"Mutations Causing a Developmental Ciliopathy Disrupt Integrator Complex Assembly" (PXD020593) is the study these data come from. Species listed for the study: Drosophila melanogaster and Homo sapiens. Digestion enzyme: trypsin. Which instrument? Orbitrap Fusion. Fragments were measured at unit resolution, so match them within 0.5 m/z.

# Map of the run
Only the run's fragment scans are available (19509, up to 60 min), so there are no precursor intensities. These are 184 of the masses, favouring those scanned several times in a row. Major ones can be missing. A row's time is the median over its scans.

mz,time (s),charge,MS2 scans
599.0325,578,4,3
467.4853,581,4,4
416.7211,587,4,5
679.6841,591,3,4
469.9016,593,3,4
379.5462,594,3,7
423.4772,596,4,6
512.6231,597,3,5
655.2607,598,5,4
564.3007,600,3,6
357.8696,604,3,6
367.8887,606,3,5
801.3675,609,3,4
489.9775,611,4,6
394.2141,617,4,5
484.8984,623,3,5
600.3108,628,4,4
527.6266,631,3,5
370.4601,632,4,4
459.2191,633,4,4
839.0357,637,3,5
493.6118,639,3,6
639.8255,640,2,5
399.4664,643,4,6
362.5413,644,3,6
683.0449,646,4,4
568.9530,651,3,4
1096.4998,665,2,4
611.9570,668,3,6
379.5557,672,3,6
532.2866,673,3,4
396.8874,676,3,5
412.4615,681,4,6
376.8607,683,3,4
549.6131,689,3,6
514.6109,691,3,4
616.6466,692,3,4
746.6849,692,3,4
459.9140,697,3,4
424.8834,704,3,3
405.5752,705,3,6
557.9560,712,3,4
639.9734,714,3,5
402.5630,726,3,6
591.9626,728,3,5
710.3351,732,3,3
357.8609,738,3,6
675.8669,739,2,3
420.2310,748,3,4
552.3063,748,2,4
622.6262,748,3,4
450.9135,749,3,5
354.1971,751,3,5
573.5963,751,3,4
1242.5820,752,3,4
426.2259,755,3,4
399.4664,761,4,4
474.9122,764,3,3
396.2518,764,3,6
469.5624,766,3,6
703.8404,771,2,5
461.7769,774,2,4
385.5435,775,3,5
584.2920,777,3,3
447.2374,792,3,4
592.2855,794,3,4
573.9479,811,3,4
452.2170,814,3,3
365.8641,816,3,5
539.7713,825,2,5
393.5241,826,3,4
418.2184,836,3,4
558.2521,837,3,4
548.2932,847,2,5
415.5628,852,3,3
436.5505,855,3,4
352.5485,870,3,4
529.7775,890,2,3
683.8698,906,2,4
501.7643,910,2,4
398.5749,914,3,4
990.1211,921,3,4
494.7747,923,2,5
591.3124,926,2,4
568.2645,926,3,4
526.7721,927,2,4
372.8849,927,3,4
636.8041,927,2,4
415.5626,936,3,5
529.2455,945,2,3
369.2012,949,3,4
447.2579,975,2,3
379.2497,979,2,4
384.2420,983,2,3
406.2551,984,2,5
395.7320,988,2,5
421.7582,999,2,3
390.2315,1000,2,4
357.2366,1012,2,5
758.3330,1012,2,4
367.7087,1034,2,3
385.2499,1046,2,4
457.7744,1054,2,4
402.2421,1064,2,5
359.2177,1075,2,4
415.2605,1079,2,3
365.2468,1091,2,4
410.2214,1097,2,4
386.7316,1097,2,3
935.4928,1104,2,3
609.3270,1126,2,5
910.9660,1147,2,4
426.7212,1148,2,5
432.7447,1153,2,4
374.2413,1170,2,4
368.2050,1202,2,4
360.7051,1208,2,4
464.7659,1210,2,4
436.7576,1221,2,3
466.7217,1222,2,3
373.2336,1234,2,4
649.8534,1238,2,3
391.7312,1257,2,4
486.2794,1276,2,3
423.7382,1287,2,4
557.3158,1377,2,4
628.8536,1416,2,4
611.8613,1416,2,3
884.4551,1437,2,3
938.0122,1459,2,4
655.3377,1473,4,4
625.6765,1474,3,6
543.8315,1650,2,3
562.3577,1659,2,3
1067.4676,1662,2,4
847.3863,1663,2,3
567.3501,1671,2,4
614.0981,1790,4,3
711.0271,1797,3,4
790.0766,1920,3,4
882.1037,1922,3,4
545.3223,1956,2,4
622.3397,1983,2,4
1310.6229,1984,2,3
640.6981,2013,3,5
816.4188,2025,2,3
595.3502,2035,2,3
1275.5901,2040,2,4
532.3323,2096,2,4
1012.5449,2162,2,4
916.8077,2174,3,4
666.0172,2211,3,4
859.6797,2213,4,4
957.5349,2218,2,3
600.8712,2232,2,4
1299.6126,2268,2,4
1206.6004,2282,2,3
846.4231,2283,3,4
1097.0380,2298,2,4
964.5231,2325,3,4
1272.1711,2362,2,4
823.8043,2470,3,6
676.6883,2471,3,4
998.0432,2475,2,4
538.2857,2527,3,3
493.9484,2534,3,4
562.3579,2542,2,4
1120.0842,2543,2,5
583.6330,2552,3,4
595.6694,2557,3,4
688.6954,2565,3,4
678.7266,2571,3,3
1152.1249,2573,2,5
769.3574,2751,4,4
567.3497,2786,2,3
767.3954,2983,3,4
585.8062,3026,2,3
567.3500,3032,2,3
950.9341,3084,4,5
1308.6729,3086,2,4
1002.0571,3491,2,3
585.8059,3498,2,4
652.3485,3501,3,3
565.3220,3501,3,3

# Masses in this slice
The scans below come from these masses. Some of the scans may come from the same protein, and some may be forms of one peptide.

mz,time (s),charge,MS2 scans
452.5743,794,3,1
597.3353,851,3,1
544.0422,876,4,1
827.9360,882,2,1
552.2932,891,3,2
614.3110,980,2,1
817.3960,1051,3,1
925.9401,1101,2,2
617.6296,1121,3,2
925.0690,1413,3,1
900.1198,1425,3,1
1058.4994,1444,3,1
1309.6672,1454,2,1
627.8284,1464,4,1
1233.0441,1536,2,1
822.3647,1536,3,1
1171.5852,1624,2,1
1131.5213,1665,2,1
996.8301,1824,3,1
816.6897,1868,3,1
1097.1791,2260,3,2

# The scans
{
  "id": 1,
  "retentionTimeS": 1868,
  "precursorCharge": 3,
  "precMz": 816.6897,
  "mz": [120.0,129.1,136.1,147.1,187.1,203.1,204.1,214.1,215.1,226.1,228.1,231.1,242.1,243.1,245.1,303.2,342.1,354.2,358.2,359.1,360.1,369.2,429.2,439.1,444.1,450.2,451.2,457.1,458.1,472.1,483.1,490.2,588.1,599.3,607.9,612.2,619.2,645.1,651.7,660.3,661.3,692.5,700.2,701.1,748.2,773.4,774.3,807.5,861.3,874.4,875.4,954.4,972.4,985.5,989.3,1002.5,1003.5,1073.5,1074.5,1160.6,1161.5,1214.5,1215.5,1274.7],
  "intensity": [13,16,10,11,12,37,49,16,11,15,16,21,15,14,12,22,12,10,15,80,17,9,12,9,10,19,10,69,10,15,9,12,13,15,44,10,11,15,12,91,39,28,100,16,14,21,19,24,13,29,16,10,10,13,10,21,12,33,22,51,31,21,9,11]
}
Assigned peaks:
129.1 y1-18
147.1 y1
342.1 b3
439.1 b4-18
457.1 b4
458.1 b4 iso1
472.1 y4-18
490.2 y4
588.1 b5
607.9 y10^2
619.2 y5
645.1 b6
748.2 y6
861.3 y7
972.4 y8-17
989.3 y8
1214.5 y10
1215.5 y10 iso1
Peptide: [-17.0265]-QTEDMGELESMPQQLEETQNK
Match confidence: 0.99
Other contenders: -

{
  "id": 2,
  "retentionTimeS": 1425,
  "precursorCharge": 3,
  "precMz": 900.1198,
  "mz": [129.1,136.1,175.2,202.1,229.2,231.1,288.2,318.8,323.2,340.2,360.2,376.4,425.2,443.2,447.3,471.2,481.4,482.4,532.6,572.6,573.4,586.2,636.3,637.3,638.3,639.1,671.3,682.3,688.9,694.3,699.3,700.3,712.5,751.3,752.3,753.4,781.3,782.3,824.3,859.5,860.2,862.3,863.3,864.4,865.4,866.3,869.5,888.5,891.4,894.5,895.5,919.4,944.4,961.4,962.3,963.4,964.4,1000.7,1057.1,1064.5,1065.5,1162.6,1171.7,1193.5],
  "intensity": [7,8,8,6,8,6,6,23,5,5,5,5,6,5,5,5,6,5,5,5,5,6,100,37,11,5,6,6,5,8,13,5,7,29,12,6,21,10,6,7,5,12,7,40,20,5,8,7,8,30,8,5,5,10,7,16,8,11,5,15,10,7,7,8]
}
Assigned peaks:
136.1 imm(Y)
175.2 y1
288.2 y2
318.8 y5^2
340.2 b3-17
425.2 y3
443.2 a4
471.2 b4
481.4 b8^2
586.2 b5
636.3 y5
637.3 y5 iso1
671.3 a6
682.3 b6-17
688.9 b12^2
699.3 b6
700.3 b6 iso1
712.5 y12^2
751.3 y6
752.3 y6 iso1
781.3 y20^3
862.3 b7 or y22^3
864.4 y7
865.4 y7 iso1
869.5 y15^2
894.5 p-18^3
944.4 b8-17
961.4 b8
962.3 b8 iso1
963.4 y8
964.4 y8 iso1
1000.7 y17^2
1057.1 y18^2
1064.5 y9
1065.5 y9 iso1
1171.7 y20^2
1193.5 y10
Peptide: NNKNDIYVSNITEETVLDPNHLR
Match confidence: 0.99
Other contenders: -

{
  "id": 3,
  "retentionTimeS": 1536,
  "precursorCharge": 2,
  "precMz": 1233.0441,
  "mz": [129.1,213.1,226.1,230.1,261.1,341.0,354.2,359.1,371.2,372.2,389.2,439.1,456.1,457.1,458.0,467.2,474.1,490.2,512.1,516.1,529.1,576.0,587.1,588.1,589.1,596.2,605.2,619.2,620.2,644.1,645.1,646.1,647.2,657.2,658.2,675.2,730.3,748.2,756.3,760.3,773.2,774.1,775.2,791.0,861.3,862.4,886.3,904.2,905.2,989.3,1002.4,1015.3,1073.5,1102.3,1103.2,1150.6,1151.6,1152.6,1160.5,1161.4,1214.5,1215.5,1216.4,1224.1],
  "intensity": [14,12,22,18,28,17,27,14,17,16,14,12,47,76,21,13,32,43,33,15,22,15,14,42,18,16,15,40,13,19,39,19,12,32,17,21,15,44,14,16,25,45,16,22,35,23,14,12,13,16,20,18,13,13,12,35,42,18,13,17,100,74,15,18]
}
Relative to scan 1, the neutral mass is about 17.03 Da heavier. The peaks in common include that scan's y4, y5, y6, y7, y8 and y10. Moved by the same mass: that scan's b3 to 359.1, b4 to 474.1, b5 to 605.2.
Assigned peaks:
129.1 y1-18
230.1 b2
261.1 y2
341.0 b3-18
359.1 b3
389.2 y3
456.1 b4-18
457.1 b4-17
458.0 b4-17 iso1
474.1 b4
490.2 y4
587.1 b5-18
588.1 b5-17
589.1 b5-17 iso1
605.2 b5
619.2 y5
620.2 y5 iso1
644.1 b6-18
645.1 b6-17
646.1 b6-17 iso1
730.3 y6-18
748.2 y6
773.2 b7-18
774.1 b7-17
775.2 b7-17 iso1
861.3 y7
862.4 y7 iso1
886.3 b8-18
904.2 b8
989.3 y8
1015.3 b9-18
1102.3 b10-18
1214.5 y10
1215.5 y10 iso1
1224.1 p-18^2
Peptide: QTEDMGELESMPQQLEETQNK
Match confidence: 0.99
Other contenders: -

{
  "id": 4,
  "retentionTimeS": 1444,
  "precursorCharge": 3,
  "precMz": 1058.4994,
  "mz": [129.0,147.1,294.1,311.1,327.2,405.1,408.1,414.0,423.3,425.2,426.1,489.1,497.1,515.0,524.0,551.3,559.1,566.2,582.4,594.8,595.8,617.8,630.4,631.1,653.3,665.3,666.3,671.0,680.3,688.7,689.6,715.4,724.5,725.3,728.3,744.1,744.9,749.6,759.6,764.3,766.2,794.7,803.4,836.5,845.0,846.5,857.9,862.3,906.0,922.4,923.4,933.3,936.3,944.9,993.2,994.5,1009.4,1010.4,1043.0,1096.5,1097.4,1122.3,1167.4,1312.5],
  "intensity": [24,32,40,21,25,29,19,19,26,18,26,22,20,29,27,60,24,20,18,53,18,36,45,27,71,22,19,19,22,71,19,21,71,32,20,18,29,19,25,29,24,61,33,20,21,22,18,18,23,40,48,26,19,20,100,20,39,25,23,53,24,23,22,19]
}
Assigned peaks:
129.0 y1-18
147.1 y1
294.1 y2
405.1 y3-18
423.3 y3
426.1 b5-18
497.1 b6-18
551.3 y4
617.8 b15^2
653.3 b16^2
715.4 b18-18^2
724.5 b18^2
728.3 b9-18
764.3 y6
803.4 b20^2
922.4 y8
1009.4 y9
1010.4 y9 iso1
1096.5 y10
1097.4 y10 iso1
1167.4 y11
Peptide: STPSAASGSSTSAAAAAAASVASGSASSSANVQEFK
Match confidence: 0.90
Other contenders: -

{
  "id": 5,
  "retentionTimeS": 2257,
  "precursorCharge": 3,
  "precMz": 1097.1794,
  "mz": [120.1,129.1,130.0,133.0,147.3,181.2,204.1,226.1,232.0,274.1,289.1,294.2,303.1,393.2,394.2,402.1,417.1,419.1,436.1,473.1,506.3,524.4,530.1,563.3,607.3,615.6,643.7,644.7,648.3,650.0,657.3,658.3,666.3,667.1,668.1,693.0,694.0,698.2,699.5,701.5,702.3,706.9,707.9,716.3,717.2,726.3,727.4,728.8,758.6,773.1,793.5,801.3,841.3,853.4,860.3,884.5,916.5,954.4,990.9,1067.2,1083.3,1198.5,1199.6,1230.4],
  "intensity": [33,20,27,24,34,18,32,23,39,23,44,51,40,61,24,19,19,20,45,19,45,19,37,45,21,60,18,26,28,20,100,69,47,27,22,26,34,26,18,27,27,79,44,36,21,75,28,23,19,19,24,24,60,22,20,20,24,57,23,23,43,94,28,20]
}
Assigned peaks:
120.1 imm(F)
130.0 y1-17
133.0 a1
147.3 y1
204.1 a2
232.0 b2
294.2 y2
303.1 b3
393.2 y3
417.1 b4
506.3 y4
530.1 b5
563.3 y5
615.6 b11^2
666.3 b12^2
726.3 y6
727.4 y6 iso1
841.3 y7
916.5 b16^2
954.4 y8
1083.3 y9
1198.5 y10
1199.6 y10 iso1
1230.4 b11
Peptide: C[+57.0215]AANLGC[+57.0215]HM[+15.9949]QATVLC[+57.0215]QFLDEIDYGIVFK
Match confidence: 0.99
Other contenders: -

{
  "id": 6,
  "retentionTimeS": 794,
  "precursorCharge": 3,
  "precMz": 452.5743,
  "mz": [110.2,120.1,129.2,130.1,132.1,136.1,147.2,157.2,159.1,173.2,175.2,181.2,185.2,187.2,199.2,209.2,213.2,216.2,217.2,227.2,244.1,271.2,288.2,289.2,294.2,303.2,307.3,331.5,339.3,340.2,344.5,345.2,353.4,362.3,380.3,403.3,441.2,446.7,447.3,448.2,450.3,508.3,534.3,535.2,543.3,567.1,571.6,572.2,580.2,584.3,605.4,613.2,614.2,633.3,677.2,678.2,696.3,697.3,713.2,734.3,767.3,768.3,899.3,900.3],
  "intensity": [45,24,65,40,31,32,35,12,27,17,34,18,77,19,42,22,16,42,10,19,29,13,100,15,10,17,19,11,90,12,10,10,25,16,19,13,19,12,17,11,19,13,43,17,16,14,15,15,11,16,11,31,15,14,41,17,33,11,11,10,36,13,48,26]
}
Assigned peaks:
110.2 imm(H)
157.2 y1-18
175.2 y1
271.2 y2-17
288.2 y2
362.3 b6^2
403.3 y3
446.7 p-18^3
508.3 b4
534.3 y4
535.2 y4 iso1
633.3 y5
734.3 y6
Peptide: KELHNTVMDLR
Match confidence: 0.99
Other contenders: -

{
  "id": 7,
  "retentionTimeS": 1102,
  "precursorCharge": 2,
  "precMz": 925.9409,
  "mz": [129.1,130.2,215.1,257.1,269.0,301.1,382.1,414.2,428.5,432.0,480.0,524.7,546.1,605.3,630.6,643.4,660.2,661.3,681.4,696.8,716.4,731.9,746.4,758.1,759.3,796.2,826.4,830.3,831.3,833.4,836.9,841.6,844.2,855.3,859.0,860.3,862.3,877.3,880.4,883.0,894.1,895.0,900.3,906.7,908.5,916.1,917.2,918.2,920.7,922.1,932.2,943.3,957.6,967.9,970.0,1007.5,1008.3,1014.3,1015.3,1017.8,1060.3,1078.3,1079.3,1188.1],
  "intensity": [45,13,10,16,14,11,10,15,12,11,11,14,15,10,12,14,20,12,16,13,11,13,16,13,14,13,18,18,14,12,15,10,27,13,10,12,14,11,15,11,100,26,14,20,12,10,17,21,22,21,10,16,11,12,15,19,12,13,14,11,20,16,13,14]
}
Assigned peaks:
432.0 b4
480.0 y4
660.2 b6
796.2 y15^2
844.2 b8
860.3 y16^2
894.1 y8
895.0 y8 iso1
1007.5 y9
1008.3 y9 iso1
1014.3 b10
1060.3 y10-18
1078.3 y10
1079.3 y10 iso1
Peptide: MKGDLDLAIGNNESAM[+15.9949]R
Match confidence: 0.99
Other contenders: -

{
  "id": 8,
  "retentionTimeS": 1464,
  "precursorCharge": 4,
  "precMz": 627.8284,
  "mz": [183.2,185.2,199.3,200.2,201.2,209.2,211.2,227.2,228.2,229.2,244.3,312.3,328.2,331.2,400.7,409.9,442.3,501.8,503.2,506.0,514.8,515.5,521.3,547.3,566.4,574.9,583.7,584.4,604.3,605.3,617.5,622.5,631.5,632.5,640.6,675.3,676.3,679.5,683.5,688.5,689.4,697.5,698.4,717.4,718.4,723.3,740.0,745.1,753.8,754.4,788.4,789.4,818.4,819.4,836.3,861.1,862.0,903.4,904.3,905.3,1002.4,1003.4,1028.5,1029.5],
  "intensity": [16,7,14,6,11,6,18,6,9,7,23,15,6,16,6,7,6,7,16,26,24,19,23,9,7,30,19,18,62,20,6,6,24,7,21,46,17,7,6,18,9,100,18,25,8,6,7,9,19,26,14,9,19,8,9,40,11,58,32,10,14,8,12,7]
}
Assigned peaks:
209.2 b2
227.2 y2-17
244.3 y2
331.2 y3
442.3 y4-18
501.8 y10^2
547.3 y5
566.4 a5
583.7 b11^2
604.3 y6
605.3 y6 iso1
631.5 b12-18^2
640.6 b12^2
675.3 y7
676.3 y7 iso1
688.5 b13-18^2
697.5 b13^2
723.3 b6
753.8 b14^2
788.4 y8
789.4 y8 iso1
818.4 b7-18
836.3 b7
861.1 b16^2
903.4 y9
904.3 y9 iso1
1002.4 y10
1003.4 y10 iso1
Peptide: HAEKQEISVGSINLVDLAGSESPK
Match confidence: 0.99
Other contenders: -

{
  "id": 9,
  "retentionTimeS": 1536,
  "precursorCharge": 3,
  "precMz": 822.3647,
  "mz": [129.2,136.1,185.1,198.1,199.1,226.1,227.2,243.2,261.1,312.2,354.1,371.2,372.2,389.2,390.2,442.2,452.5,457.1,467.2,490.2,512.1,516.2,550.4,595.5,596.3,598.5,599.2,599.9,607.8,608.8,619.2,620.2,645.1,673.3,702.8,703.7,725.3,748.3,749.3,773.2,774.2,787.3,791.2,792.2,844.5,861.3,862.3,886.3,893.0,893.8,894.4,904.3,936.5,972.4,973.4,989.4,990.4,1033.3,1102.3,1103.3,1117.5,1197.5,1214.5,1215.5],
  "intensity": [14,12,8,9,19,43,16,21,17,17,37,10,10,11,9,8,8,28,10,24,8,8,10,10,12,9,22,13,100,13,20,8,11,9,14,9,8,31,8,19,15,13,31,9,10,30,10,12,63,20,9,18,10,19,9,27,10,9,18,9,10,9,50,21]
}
Same neutral mass as scan 3, in a different charge state and at about the same time. Shared peaks include scan 3's y2, y3, y4, y5, y6, y7, y8 and y10.
Assigned peaks:
261.1 y2
389.2 y3
457.1 b4-17
490.2 y4
607.8 y10^2
619.2 y5
620.2 y5 iso1
645.1 b6-17
673.3 y11^2
748.3 y6
749.3 y6 iso1
773.2 b7-18
791.2 b7
792.2 b7 iso1
861.3 y7
862.3 y7 iso1
886.3 b8-18
904.3 b8
972.4 y8-17
973.4 y8-17 iso1
989.4 y8
990.4 y8 iso1
1033.3 b9
1102.3 b10-18
1103.3 b10-18 iso1
1117.5 y9
1197.5 y10-17
1214.5 y10
1215.5 y10 iso1
Peptide: QTEDMGELESMPQQLEETQNK
Match confidence: 0.99
Other contenders: -

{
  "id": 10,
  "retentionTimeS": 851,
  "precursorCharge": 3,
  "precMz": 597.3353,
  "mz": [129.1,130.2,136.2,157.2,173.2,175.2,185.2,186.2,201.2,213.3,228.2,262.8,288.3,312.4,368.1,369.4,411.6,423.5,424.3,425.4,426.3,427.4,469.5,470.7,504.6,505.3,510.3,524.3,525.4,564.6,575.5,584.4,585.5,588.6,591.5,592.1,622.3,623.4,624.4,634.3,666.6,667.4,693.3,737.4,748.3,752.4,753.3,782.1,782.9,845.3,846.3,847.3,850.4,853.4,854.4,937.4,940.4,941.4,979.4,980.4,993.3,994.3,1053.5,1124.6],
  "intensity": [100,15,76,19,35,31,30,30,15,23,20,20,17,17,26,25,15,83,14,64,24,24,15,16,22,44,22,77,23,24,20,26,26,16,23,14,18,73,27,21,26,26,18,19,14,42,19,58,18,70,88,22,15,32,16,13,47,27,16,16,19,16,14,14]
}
Assigned peaks:
157.2 y1-18
175.2 y1
213.3 y3^2
228.2 b2
262.8 y4^2
288.3 y2
312.4 y5^2
369.4 b7^2
425.4 y3
426.3 y3 iso1
469.5 b9^2
470.7 y8^2
524.3 y4
525.4 y4 iso1
564.6 y15^3
575.5 b11-18^2
584.4 b11^2
591.5 p-18^3
623.4 y5
624.4 y5 iso1
634.3 b12^2
737.4 b7
752.4 y6
753.3 y6 iso1
782.1 y14^2
846.3 y15^2
850.4 b8
853.4 y7
854.4 y7 iso1
937.4 b9
940.4 y8
941.4 y8 iso1
1053.5 y9
1124.6 y10
Peptide: VKTEHAALSTEVVHLR
Match confidence: 0.99
Other contenders: -

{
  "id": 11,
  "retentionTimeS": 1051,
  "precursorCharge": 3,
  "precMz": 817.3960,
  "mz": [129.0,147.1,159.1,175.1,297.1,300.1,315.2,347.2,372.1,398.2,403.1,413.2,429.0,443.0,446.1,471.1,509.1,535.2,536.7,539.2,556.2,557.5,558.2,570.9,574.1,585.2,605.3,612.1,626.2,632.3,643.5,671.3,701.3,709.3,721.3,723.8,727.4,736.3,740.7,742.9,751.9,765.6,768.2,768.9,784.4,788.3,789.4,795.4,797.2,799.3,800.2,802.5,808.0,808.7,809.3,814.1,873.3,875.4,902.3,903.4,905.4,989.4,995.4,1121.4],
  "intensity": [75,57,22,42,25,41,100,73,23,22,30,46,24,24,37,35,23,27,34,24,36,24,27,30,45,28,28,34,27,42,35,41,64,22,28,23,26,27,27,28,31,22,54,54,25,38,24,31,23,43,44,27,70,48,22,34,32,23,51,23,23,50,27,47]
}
Assigned peaks:
129.0 y1-18
147.1 y1
297.1 y3-18
315.2 y3
398.2 y4-18
443.0 b4-18
556.2 b5-18
574.1 b5
671.3 b6
701.3 y7
723.8 y15-18^2
788.3 y8
873.3 b8
875.4 b17^2
902.3 y9
903.4 y9 iso1
989.4 y10
995.4 y20^2
Peptide: KMNSLPSDLTASDTSNSPTSTPAK
Match confidence: 0.90
Other contenders: -

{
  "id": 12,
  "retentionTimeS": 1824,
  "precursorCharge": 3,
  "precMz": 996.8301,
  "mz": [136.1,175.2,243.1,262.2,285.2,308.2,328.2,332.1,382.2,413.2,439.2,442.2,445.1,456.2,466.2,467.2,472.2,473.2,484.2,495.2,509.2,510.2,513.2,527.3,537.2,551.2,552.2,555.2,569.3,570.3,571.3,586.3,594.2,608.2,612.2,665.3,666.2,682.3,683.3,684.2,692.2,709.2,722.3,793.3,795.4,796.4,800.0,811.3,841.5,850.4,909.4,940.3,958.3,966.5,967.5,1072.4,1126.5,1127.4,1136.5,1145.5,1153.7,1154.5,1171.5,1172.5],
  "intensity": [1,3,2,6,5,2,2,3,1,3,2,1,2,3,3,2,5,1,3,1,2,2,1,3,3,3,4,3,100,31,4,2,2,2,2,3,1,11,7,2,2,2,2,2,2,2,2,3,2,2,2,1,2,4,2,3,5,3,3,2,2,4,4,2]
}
Assigned peaks:
175.2 y1
262.2 y2
285.2 y5^2
413.2 b6
456.2 a7
466.2 b7-18
472.2 y4
473.2 y4 iso1
484.2 b7
527.3 a8
537.2 b8-18
551.2 y5-18
552.2 y5-17
555.2 b8
569.3 y5
570.3 y5 iso1
594.2 b9-18
682.3 y6
683.3 b10
684.2 b10 iso1
795.4 y7
796.4 y7 iso1
811.3 b12
958.3 b13
966.5 y9
967.5 y9 iso1
1072.4 b14
1126.5 y10
1127.4 y10 iso1
1153.7 y21^2
1171.5 b15
1172.5 b15 iso1
Peptide: AGLGGGAAGAGAFNVNANQTYC[+57.0215]GNLLPPLSR
Match confidence: 0.99
Other contenders: -

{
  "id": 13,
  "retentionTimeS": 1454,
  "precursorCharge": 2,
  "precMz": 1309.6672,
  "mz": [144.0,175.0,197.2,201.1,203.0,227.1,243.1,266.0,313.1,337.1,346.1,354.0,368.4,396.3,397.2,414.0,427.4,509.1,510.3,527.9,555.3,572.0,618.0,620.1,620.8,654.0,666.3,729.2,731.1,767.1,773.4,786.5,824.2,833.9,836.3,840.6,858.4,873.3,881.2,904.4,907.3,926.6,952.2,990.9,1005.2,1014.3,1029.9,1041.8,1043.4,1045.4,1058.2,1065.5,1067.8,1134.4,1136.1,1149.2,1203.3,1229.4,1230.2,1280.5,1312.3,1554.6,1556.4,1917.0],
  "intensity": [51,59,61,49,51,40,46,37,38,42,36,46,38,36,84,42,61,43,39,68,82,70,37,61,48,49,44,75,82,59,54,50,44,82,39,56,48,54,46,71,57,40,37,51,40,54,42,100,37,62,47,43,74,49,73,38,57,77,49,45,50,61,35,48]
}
Assigned peaks:
175.0 y1
555.3 b5
773.4 b7
904.4 b8
1045.4 b10-17
Peptide: KLEAISMMGTLELNANNNEEIKR
Match confidence: 0.60
Other contenders: -

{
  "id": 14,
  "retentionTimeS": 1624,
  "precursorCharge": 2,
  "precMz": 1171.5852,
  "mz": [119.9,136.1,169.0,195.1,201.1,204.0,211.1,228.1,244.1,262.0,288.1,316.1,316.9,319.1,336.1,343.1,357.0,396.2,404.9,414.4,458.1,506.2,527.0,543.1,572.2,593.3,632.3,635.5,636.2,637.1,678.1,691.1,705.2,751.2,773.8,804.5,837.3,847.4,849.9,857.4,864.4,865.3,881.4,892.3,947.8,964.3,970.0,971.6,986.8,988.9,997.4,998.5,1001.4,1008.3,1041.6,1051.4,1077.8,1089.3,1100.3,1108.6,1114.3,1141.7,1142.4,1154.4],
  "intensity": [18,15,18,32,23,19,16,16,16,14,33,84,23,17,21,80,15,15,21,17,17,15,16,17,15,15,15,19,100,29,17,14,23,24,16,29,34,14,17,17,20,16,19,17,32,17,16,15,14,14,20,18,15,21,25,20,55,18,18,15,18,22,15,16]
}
Against scan 2, this peptide measures about 356.18 Da lighter. Shared peaks include scan 2's y2, y5, y6 and y7. Moved by the same mass: scan 2's b6 to 343.1 (b3 here).
Assigned peaks:
136.1 imm(Y)
288.1 y2
343.1 b3
506.2 b4
636.2 y5
637.1 y5 iso1
751.2 y6
847.4 y7-17
864.4 y7
Peptide: NDIYVSNITEETVLDPNHLR
Match confidence: 0.90
Other contenders: -

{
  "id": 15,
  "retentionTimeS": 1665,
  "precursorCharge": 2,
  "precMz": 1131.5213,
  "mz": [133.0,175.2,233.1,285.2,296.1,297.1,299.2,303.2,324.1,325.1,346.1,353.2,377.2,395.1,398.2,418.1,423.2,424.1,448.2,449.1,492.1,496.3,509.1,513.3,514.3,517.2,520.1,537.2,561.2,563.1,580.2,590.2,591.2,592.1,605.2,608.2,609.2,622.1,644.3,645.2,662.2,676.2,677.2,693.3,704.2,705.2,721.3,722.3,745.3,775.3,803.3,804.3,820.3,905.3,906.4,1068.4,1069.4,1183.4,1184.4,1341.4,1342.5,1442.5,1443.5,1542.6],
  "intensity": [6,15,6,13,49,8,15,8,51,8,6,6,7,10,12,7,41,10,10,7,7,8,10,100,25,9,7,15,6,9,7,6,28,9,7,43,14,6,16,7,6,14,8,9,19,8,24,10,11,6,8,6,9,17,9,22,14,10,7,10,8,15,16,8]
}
Assigned peaks:
133.0 a1
175.2 y1
285.2 y2-18
296.1 a2
303.2 y2
324.1 b2
395.1 a3
398.2 y3-18
423.2 b3
424.1 b3 iso1
496.3 y4-17
509.1 a4
513.3 y4
514.3 y4 iso1
520.1 b4-17
537.2 b4
580.2 a5
590.2 b5-18
591.2 b5-17
592.1 b5-17 iso1
608.2 b5
609.2 b5 iso1
644.3 y5
645.2 y5 iso1
662.2 y11-18^2
693.3 a6
704.2 b6-17
705.2 b6-17 iso1
721.3 b6
722.3 b6 iso1
745.3 y6
803.3 b7-17
820.3 b7
905.3 y7
906.4 y7 iso1
1068.4 y8
1069.4 y8 iso1
1183.4 y9
1184.4 y9 iso1
1341.4 y11
1342.5 y11 iso1
1442.5 y12
1443.5 y12 iso1
Peptide: C[+57.0215]YVNALVTGTDYC[+57.0215]TMPLQR
Match confidence: 0.99
Other contenders: -

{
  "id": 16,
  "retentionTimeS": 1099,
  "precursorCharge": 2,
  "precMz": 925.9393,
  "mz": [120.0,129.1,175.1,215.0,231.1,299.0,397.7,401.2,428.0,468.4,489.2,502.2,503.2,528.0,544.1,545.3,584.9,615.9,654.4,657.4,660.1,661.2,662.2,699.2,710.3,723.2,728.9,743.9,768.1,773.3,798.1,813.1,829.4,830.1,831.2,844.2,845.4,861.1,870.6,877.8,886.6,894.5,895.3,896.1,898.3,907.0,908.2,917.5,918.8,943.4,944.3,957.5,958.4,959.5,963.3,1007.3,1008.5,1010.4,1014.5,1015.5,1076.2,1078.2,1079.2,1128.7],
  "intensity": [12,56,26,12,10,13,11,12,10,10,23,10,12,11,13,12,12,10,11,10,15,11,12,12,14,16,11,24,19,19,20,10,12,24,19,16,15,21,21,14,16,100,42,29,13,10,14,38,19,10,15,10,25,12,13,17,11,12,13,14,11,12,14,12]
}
The same precursor as scan 7 and at about the same time. The peaks in common include scan 7's b6, b10, y8 and y9.
Assigned peaks:
175.1 y1
299.0 b3-18
660.1 b6
710.3 y13^2
723.2 y6
773.3 b7
894.5 y8
957.5 b9
1007.3 y9
1008.5 y9 iso1
1014.5 b10
Peptide: MKGDLDLAIGNNESAM[+15.9949]R
Match confidence: 0.99
Other contenders: -

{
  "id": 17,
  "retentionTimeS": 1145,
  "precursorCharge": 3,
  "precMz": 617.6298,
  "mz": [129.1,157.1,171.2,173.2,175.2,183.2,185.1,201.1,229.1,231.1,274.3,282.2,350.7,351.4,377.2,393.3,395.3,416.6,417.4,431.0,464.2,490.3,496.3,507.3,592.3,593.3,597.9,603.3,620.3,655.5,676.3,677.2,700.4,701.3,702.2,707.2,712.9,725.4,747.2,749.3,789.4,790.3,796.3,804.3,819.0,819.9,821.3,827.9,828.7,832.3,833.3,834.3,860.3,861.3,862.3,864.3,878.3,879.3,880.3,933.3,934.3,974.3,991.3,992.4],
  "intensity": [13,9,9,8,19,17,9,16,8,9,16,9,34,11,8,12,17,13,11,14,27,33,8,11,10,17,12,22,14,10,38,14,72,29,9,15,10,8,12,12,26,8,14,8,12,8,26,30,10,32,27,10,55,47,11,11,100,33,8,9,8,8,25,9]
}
Assigned peaks:
175.2 y1
377.2 y3
395.3 b7^2
464.2 y4
496.3 y9^2
593.3 y5
676.3 b6
677.2 b6 iso1
707.2 y6
789.4 b7
790.3 b7 iso1
804.3 y7-17
821.3 y7
860.3 b8
878.3 y8
879.3 y8 iso1
991.3 y9
992.4 y9 iso1
Peptide: M[+15.9949]KGDLDLAIGNNESAMR
Match confidence: 0.99
Other contenders: -

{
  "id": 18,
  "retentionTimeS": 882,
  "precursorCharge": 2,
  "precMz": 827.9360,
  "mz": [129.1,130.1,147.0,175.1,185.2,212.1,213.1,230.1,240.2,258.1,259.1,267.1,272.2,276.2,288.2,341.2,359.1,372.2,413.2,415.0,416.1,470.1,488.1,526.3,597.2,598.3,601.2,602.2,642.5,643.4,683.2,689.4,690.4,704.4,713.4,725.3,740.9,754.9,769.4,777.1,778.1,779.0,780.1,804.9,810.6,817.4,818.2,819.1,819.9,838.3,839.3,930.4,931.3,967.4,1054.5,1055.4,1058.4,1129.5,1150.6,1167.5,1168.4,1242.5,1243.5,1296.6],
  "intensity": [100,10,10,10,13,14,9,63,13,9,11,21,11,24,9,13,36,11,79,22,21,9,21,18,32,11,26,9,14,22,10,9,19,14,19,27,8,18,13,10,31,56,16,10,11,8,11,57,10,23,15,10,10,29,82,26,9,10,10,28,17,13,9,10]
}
Assigned peaks:
129.1 y1-18
147.0 y1
212.1 b2-18
230.1 b2
258.1 y2-18
259.1 y2-17
276.2 y2
341.2 b3-18
359.1 b3
413.2 y3
470.1 b4-18
488.1 b4
526.3 y4
597.2 y5
598.3 y5 iso1
601.2 b5
602.2 b5 iso1
713.4 y12^2
725.3 y6
817.4 b7
819.1 p-18^2
838.3 y7
839.3 y7 iso1
930.4 b8
967.4 y8
1054.5 y9
1055.4 y9 iso1
1058.4 b9
1129.5 b10
1150.6 y10-17
1167.5 y10
1168.4 y10 iso1
1242.5 b11
1243.5 b11 iso1
1296.6 y11
Peptide: TKEELSELQAIHEK
Match confidence: 0.99
Other contenders: -

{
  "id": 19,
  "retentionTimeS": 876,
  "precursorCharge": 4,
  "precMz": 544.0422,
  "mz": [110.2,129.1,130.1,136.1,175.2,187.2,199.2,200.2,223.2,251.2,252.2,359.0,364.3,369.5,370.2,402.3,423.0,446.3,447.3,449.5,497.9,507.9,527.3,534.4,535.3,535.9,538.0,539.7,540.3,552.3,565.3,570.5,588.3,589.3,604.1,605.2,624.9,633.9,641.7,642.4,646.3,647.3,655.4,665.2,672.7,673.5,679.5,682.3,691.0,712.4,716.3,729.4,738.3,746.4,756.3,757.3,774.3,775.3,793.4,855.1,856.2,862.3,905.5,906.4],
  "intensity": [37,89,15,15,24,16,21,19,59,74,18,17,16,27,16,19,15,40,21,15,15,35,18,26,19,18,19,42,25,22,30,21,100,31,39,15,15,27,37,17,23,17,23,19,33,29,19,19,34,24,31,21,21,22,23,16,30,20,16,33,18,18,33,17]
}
Assigned peaks:
110.2 imm(H)
175.2 y1
223.2 a2
251.2 b2
359.0 y6^2
364.3 b3
402.3 y3
507.9 y9^2
534.4 b5-18
539.7 p-18^4
552.3 b5
588.3 y5
589.3 y5 iso1
604.1 y16^3
641.7 y17^3
665.2 b6
672.7 b12^2
716.3 y6
729.4 b13^2
793.4 b7
Peptide: HLITSLQNHNGQLKGEVQR via the M+1 peak
Match confidence: 0.90
Other contenders: -

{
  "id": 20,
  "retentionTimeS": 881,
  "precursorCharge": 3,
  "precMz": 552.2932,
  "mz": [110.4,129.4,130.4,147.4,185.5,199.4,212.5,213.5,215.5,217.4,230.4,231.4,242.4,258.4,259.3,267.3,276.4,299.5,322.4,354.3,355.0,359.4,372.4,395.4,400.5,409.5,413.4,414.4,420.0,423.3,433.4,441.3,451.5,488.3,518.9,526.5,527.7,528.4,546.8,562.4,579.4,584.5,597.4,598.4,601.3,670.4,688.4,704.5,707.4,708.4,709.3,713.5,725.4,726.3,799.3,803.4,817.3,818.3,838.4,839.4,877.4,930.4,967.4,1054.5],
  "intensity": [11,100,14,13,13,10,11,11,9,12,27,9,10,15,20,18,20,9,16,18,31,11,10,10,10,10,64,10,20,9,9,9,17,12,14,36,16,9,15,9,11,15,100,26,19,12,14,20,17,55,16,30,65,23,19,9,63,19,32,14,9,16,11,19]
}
Same neutral mass as scan 18, at another charge and at about the same time. Shared peaks include that scan's y3, y4, y5, y6, y7, y8, y9 and y12^2.
Assigned peaks:
359.4 b3
400.5 b7-18^2
409.5 b7^2
413.4 y3
414.4 y3 iso1
420.0 y7^2
488.3 b4
518.9 y13^3 or y9-18^2
526.5 y4
579.4 y5-18
584.5 y10^2
597.4 y5
598.4 y5 iso1
601.3 b5
670.4 b6-18
688.4 b6
707.4 y6-18
708.4 y6-17
709.3 y6-17 iso1
713.5 y12^2
725.4 y6
726.3 y6 iso1
817.3 b7
818.3 b7 iso1
838.4 y7
839.4 y7 iso1
930.4 b8
967.4 y8
1054.5 y9
Peptide: TKEELSELQAIHEK
Match confidence: 0.99
Other contenders: -

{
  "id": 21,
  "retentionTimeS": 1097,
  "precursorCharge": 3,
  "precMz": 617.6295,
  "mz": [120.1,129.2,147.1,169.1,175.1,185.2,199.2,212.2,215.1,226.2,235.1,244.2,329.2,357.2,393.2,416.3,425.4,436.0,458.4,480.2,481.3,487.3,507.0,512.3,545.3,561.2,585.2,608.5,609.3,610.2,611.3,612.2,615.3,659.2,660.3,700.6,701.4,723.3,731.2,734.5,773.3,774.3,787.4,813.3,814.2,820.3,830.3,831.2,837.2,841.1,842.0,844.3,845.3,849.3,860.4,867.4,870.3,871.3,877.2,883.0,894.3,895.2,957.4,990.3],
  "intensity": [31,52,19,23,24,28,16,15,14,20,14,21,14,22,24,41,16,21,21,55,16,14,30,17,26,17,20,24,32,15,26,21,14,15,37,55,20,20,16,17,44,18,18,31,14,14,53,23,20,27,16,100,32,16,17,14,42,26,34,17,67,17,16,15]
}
Same neutral mass as scan 7, in a different charge state and at about the same time. Recurring here: that scan's b6, b8, y4, y8 and y16^2.
Assigned peaks:
175.1 y1
393.2 y3
480.2 y4
481.3 y4 iso1
545.3 b5
609.3 y5
610.2 y5 iso1
660.3 b6
723.3 y6
773.3 b7
774.3 b7 iso1
820.3 y7-17
837.2 y7
844.3 b8
845.3 b8 iso1
860.4 y16^2
894.3 y8
895.2 y8 iso1
957.4 b9
Peptide: MKGDLDLAIGNNESAM[+15.9949]R
Match confidence: 0.99
Other contenders: -

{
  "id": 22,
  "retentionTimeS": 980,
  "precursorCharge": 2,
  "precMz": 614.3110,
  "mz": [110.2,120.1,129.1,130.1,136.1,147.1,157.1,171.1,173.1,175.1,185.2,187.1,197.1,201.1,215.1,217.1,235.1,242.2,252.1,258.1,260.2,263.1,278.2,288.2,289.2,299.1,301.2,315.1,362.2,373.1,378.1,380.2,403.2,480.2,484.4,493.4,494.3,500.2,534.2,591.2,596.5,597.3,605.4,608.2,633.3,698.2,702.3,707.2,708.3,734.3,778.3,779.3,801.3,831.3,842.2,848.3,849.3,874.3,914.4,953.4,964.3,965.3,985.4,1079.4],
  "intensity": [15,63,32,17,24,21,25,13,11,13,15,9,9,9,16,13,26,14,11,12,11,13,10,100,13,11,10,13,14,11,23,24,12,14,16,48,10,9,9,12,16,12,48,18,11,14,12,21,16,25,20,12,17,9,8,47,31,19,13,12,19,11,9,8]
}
Compared with scan 6, this peptide measures about 128.09 Da lighter. Shared peaks include scan 6's y1, y2, y3, y4, y5 and y6. Shifted by that mass: scan 6's b4 to 380.2 (b3 here).
Assigned peaks:
110.2 imm(H)
157.1 y1-18
175.1 y1
215.1 a2
288.2 y2
362.2 b3-18
380.2 b3
403.2 y3
493.4 y8^2
534.2 y4
605.4 p-18^2
633.3 y5
734.3 y6
848.3 y7
849.3 y7 iso1
985.4 y8
Peptide: ELHNTVMDLR
Match confidence: 0.99
Other contenders: -

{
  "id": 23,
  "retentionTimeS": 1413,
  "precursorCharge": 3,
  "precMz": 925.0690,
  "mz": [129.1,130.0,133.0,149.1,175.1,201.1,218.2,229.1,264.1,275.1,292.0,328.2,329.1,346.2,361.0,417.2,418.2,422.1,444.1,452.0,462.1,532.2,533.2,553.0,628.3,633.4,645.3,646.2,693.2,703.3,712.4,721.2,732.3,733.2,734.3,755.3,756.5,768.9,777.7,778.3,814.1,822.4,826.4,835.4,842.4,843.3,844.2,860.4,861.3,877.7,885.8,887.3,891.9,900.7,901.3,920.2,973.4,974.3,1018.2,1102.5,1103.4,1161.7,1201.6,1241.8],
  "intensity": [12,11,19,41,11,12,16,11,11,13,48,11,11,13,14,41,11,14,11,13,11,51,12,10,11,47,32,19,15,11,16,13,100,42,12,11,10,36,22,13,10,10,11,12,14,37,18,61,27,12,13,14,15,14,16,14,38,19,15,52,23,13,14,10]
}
Assigned peaks:
201.1 y2-17
218.2 y2
264.1 a2
292.0 b2
346.2 y3
417.2 y4
418.2 y4 iso1
452.0 b3
532.2 y5
533.2 y5 iso1
553.0 b4
628.3 b9^2 or y6-17
645.3 y6
721.2 b5-18
732.3 y7
733.2 y7 iso1
777.7 b12-18^2
842.4 y8-18
843.3 y8-17
844.2 y8-17 iso1
860.4 y8
861.3 y8 iso1
885.8 y16^2
891.9 b14-18^2
901.3 b14^2
973.4 y9
974.3 y9 iso1
1018.2 y18^2
1102.5 y10
1103.4 y10 iso1
1161.7 y20^2
1201.6 y11
1241.8 y21^2
Peptide: MC[+57.0215]C[+57.0215]TWTYHDESTVELQSIDAQAK
Match confidence: 0.99
Other contenders: -

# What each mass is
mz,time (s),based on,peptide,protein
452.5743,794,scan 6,KELHNTVMDLR,ncd
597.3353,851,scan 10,VKTEHAALSTEVVHLR,ncd
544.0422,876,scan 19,HLITSLQNHNGQLKGEVQR via the M+1 peak,Bre1
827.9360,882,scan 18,TKEELSELQAIHEK,ncd
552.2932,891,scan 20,TKEELSELQAIHEK,ncd
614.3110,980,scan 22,ELHNTVMDLR,ncd
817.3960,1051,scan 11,KMNSLPSDLTASDTSNSPTSTPAK,TfIIFalpha
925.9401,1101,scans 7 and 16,MKGDLDLAIGNNESAM[+15.9949]R,IntS8
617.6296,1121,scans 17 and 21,MKGDLDLAIGNNESAM[+15.9949]R,IntS8
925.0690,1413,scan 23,MC[+57.0215]C[+57.0215]TWTYHDESTVELQSIDAQAK,ncd
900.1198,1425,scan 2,NNKNDIYVSNITEETVLDPNHLR,ncd
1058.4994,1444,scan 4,STPSAASGSSTSAAAAAAASVASGSASSSANVQEFK,TfIIFalpha
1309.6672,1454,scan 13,KLEAISMMGTLELNANNNEEIKR (uncertain),"IntS8, if the peptide is right"
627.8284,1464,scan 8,HAEKQEISVGSINLVDLAGSESPK,ncd
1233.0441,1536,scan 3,QTEDMGELESMPQQLEETQNK,ncd
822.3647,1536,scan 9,QTEDMGELESMPQQLEETQNK,ncd
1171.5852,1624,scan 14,NDIYVSNITEETVLDPNHLR,ncd
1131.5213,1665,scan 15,C[+57.0215]YVNALVTGTDYC[+57.0215]TMPLQR,IntS8
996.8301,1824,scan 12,AGLGGGAAGAGAFNVNANQTYC[+57.0215]GNLLPPLSR,ncd
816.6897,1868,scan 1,[-17.0265]-QTEDMGELESMPQQLEETQNK,ncd
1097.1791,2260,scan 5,C[+57.0215]AANLGC[+57.0215]HM[+15.9949]QATVLC[+57.0215]QFLDEIDYGIVFK,IntS8

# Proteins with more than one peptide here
- Scans 1, 2, 3, 6, 8, 9, 10, 12, 14, 18, 20, 22 and 23: 10 peptides of Protein claret segregational (ncd, P20480, Drosophila melanogaster). These scans cover residues 29-59, 216-236, 275-304, 336-346, 366-388, 507-529 and 565-588 of its 700 residues.
- Scans 4 and 11: 2 peptides of General transcription factor IIF subunit 1 (TfIIFalpha, Q05913, Drosophila melanogaster). These scans cover residues 7-42 and 468-491 of its 577 residues.
- Scans 5, 7, 15, 16, 17 and 21: 3 peptides of Integrator complex subunit 8 (IntS8, A1ZAK1, Drosophila melanogaster). These scans cover residues 847-882 and 896-923 of its 1007 residues. Scan 13 may belong here too.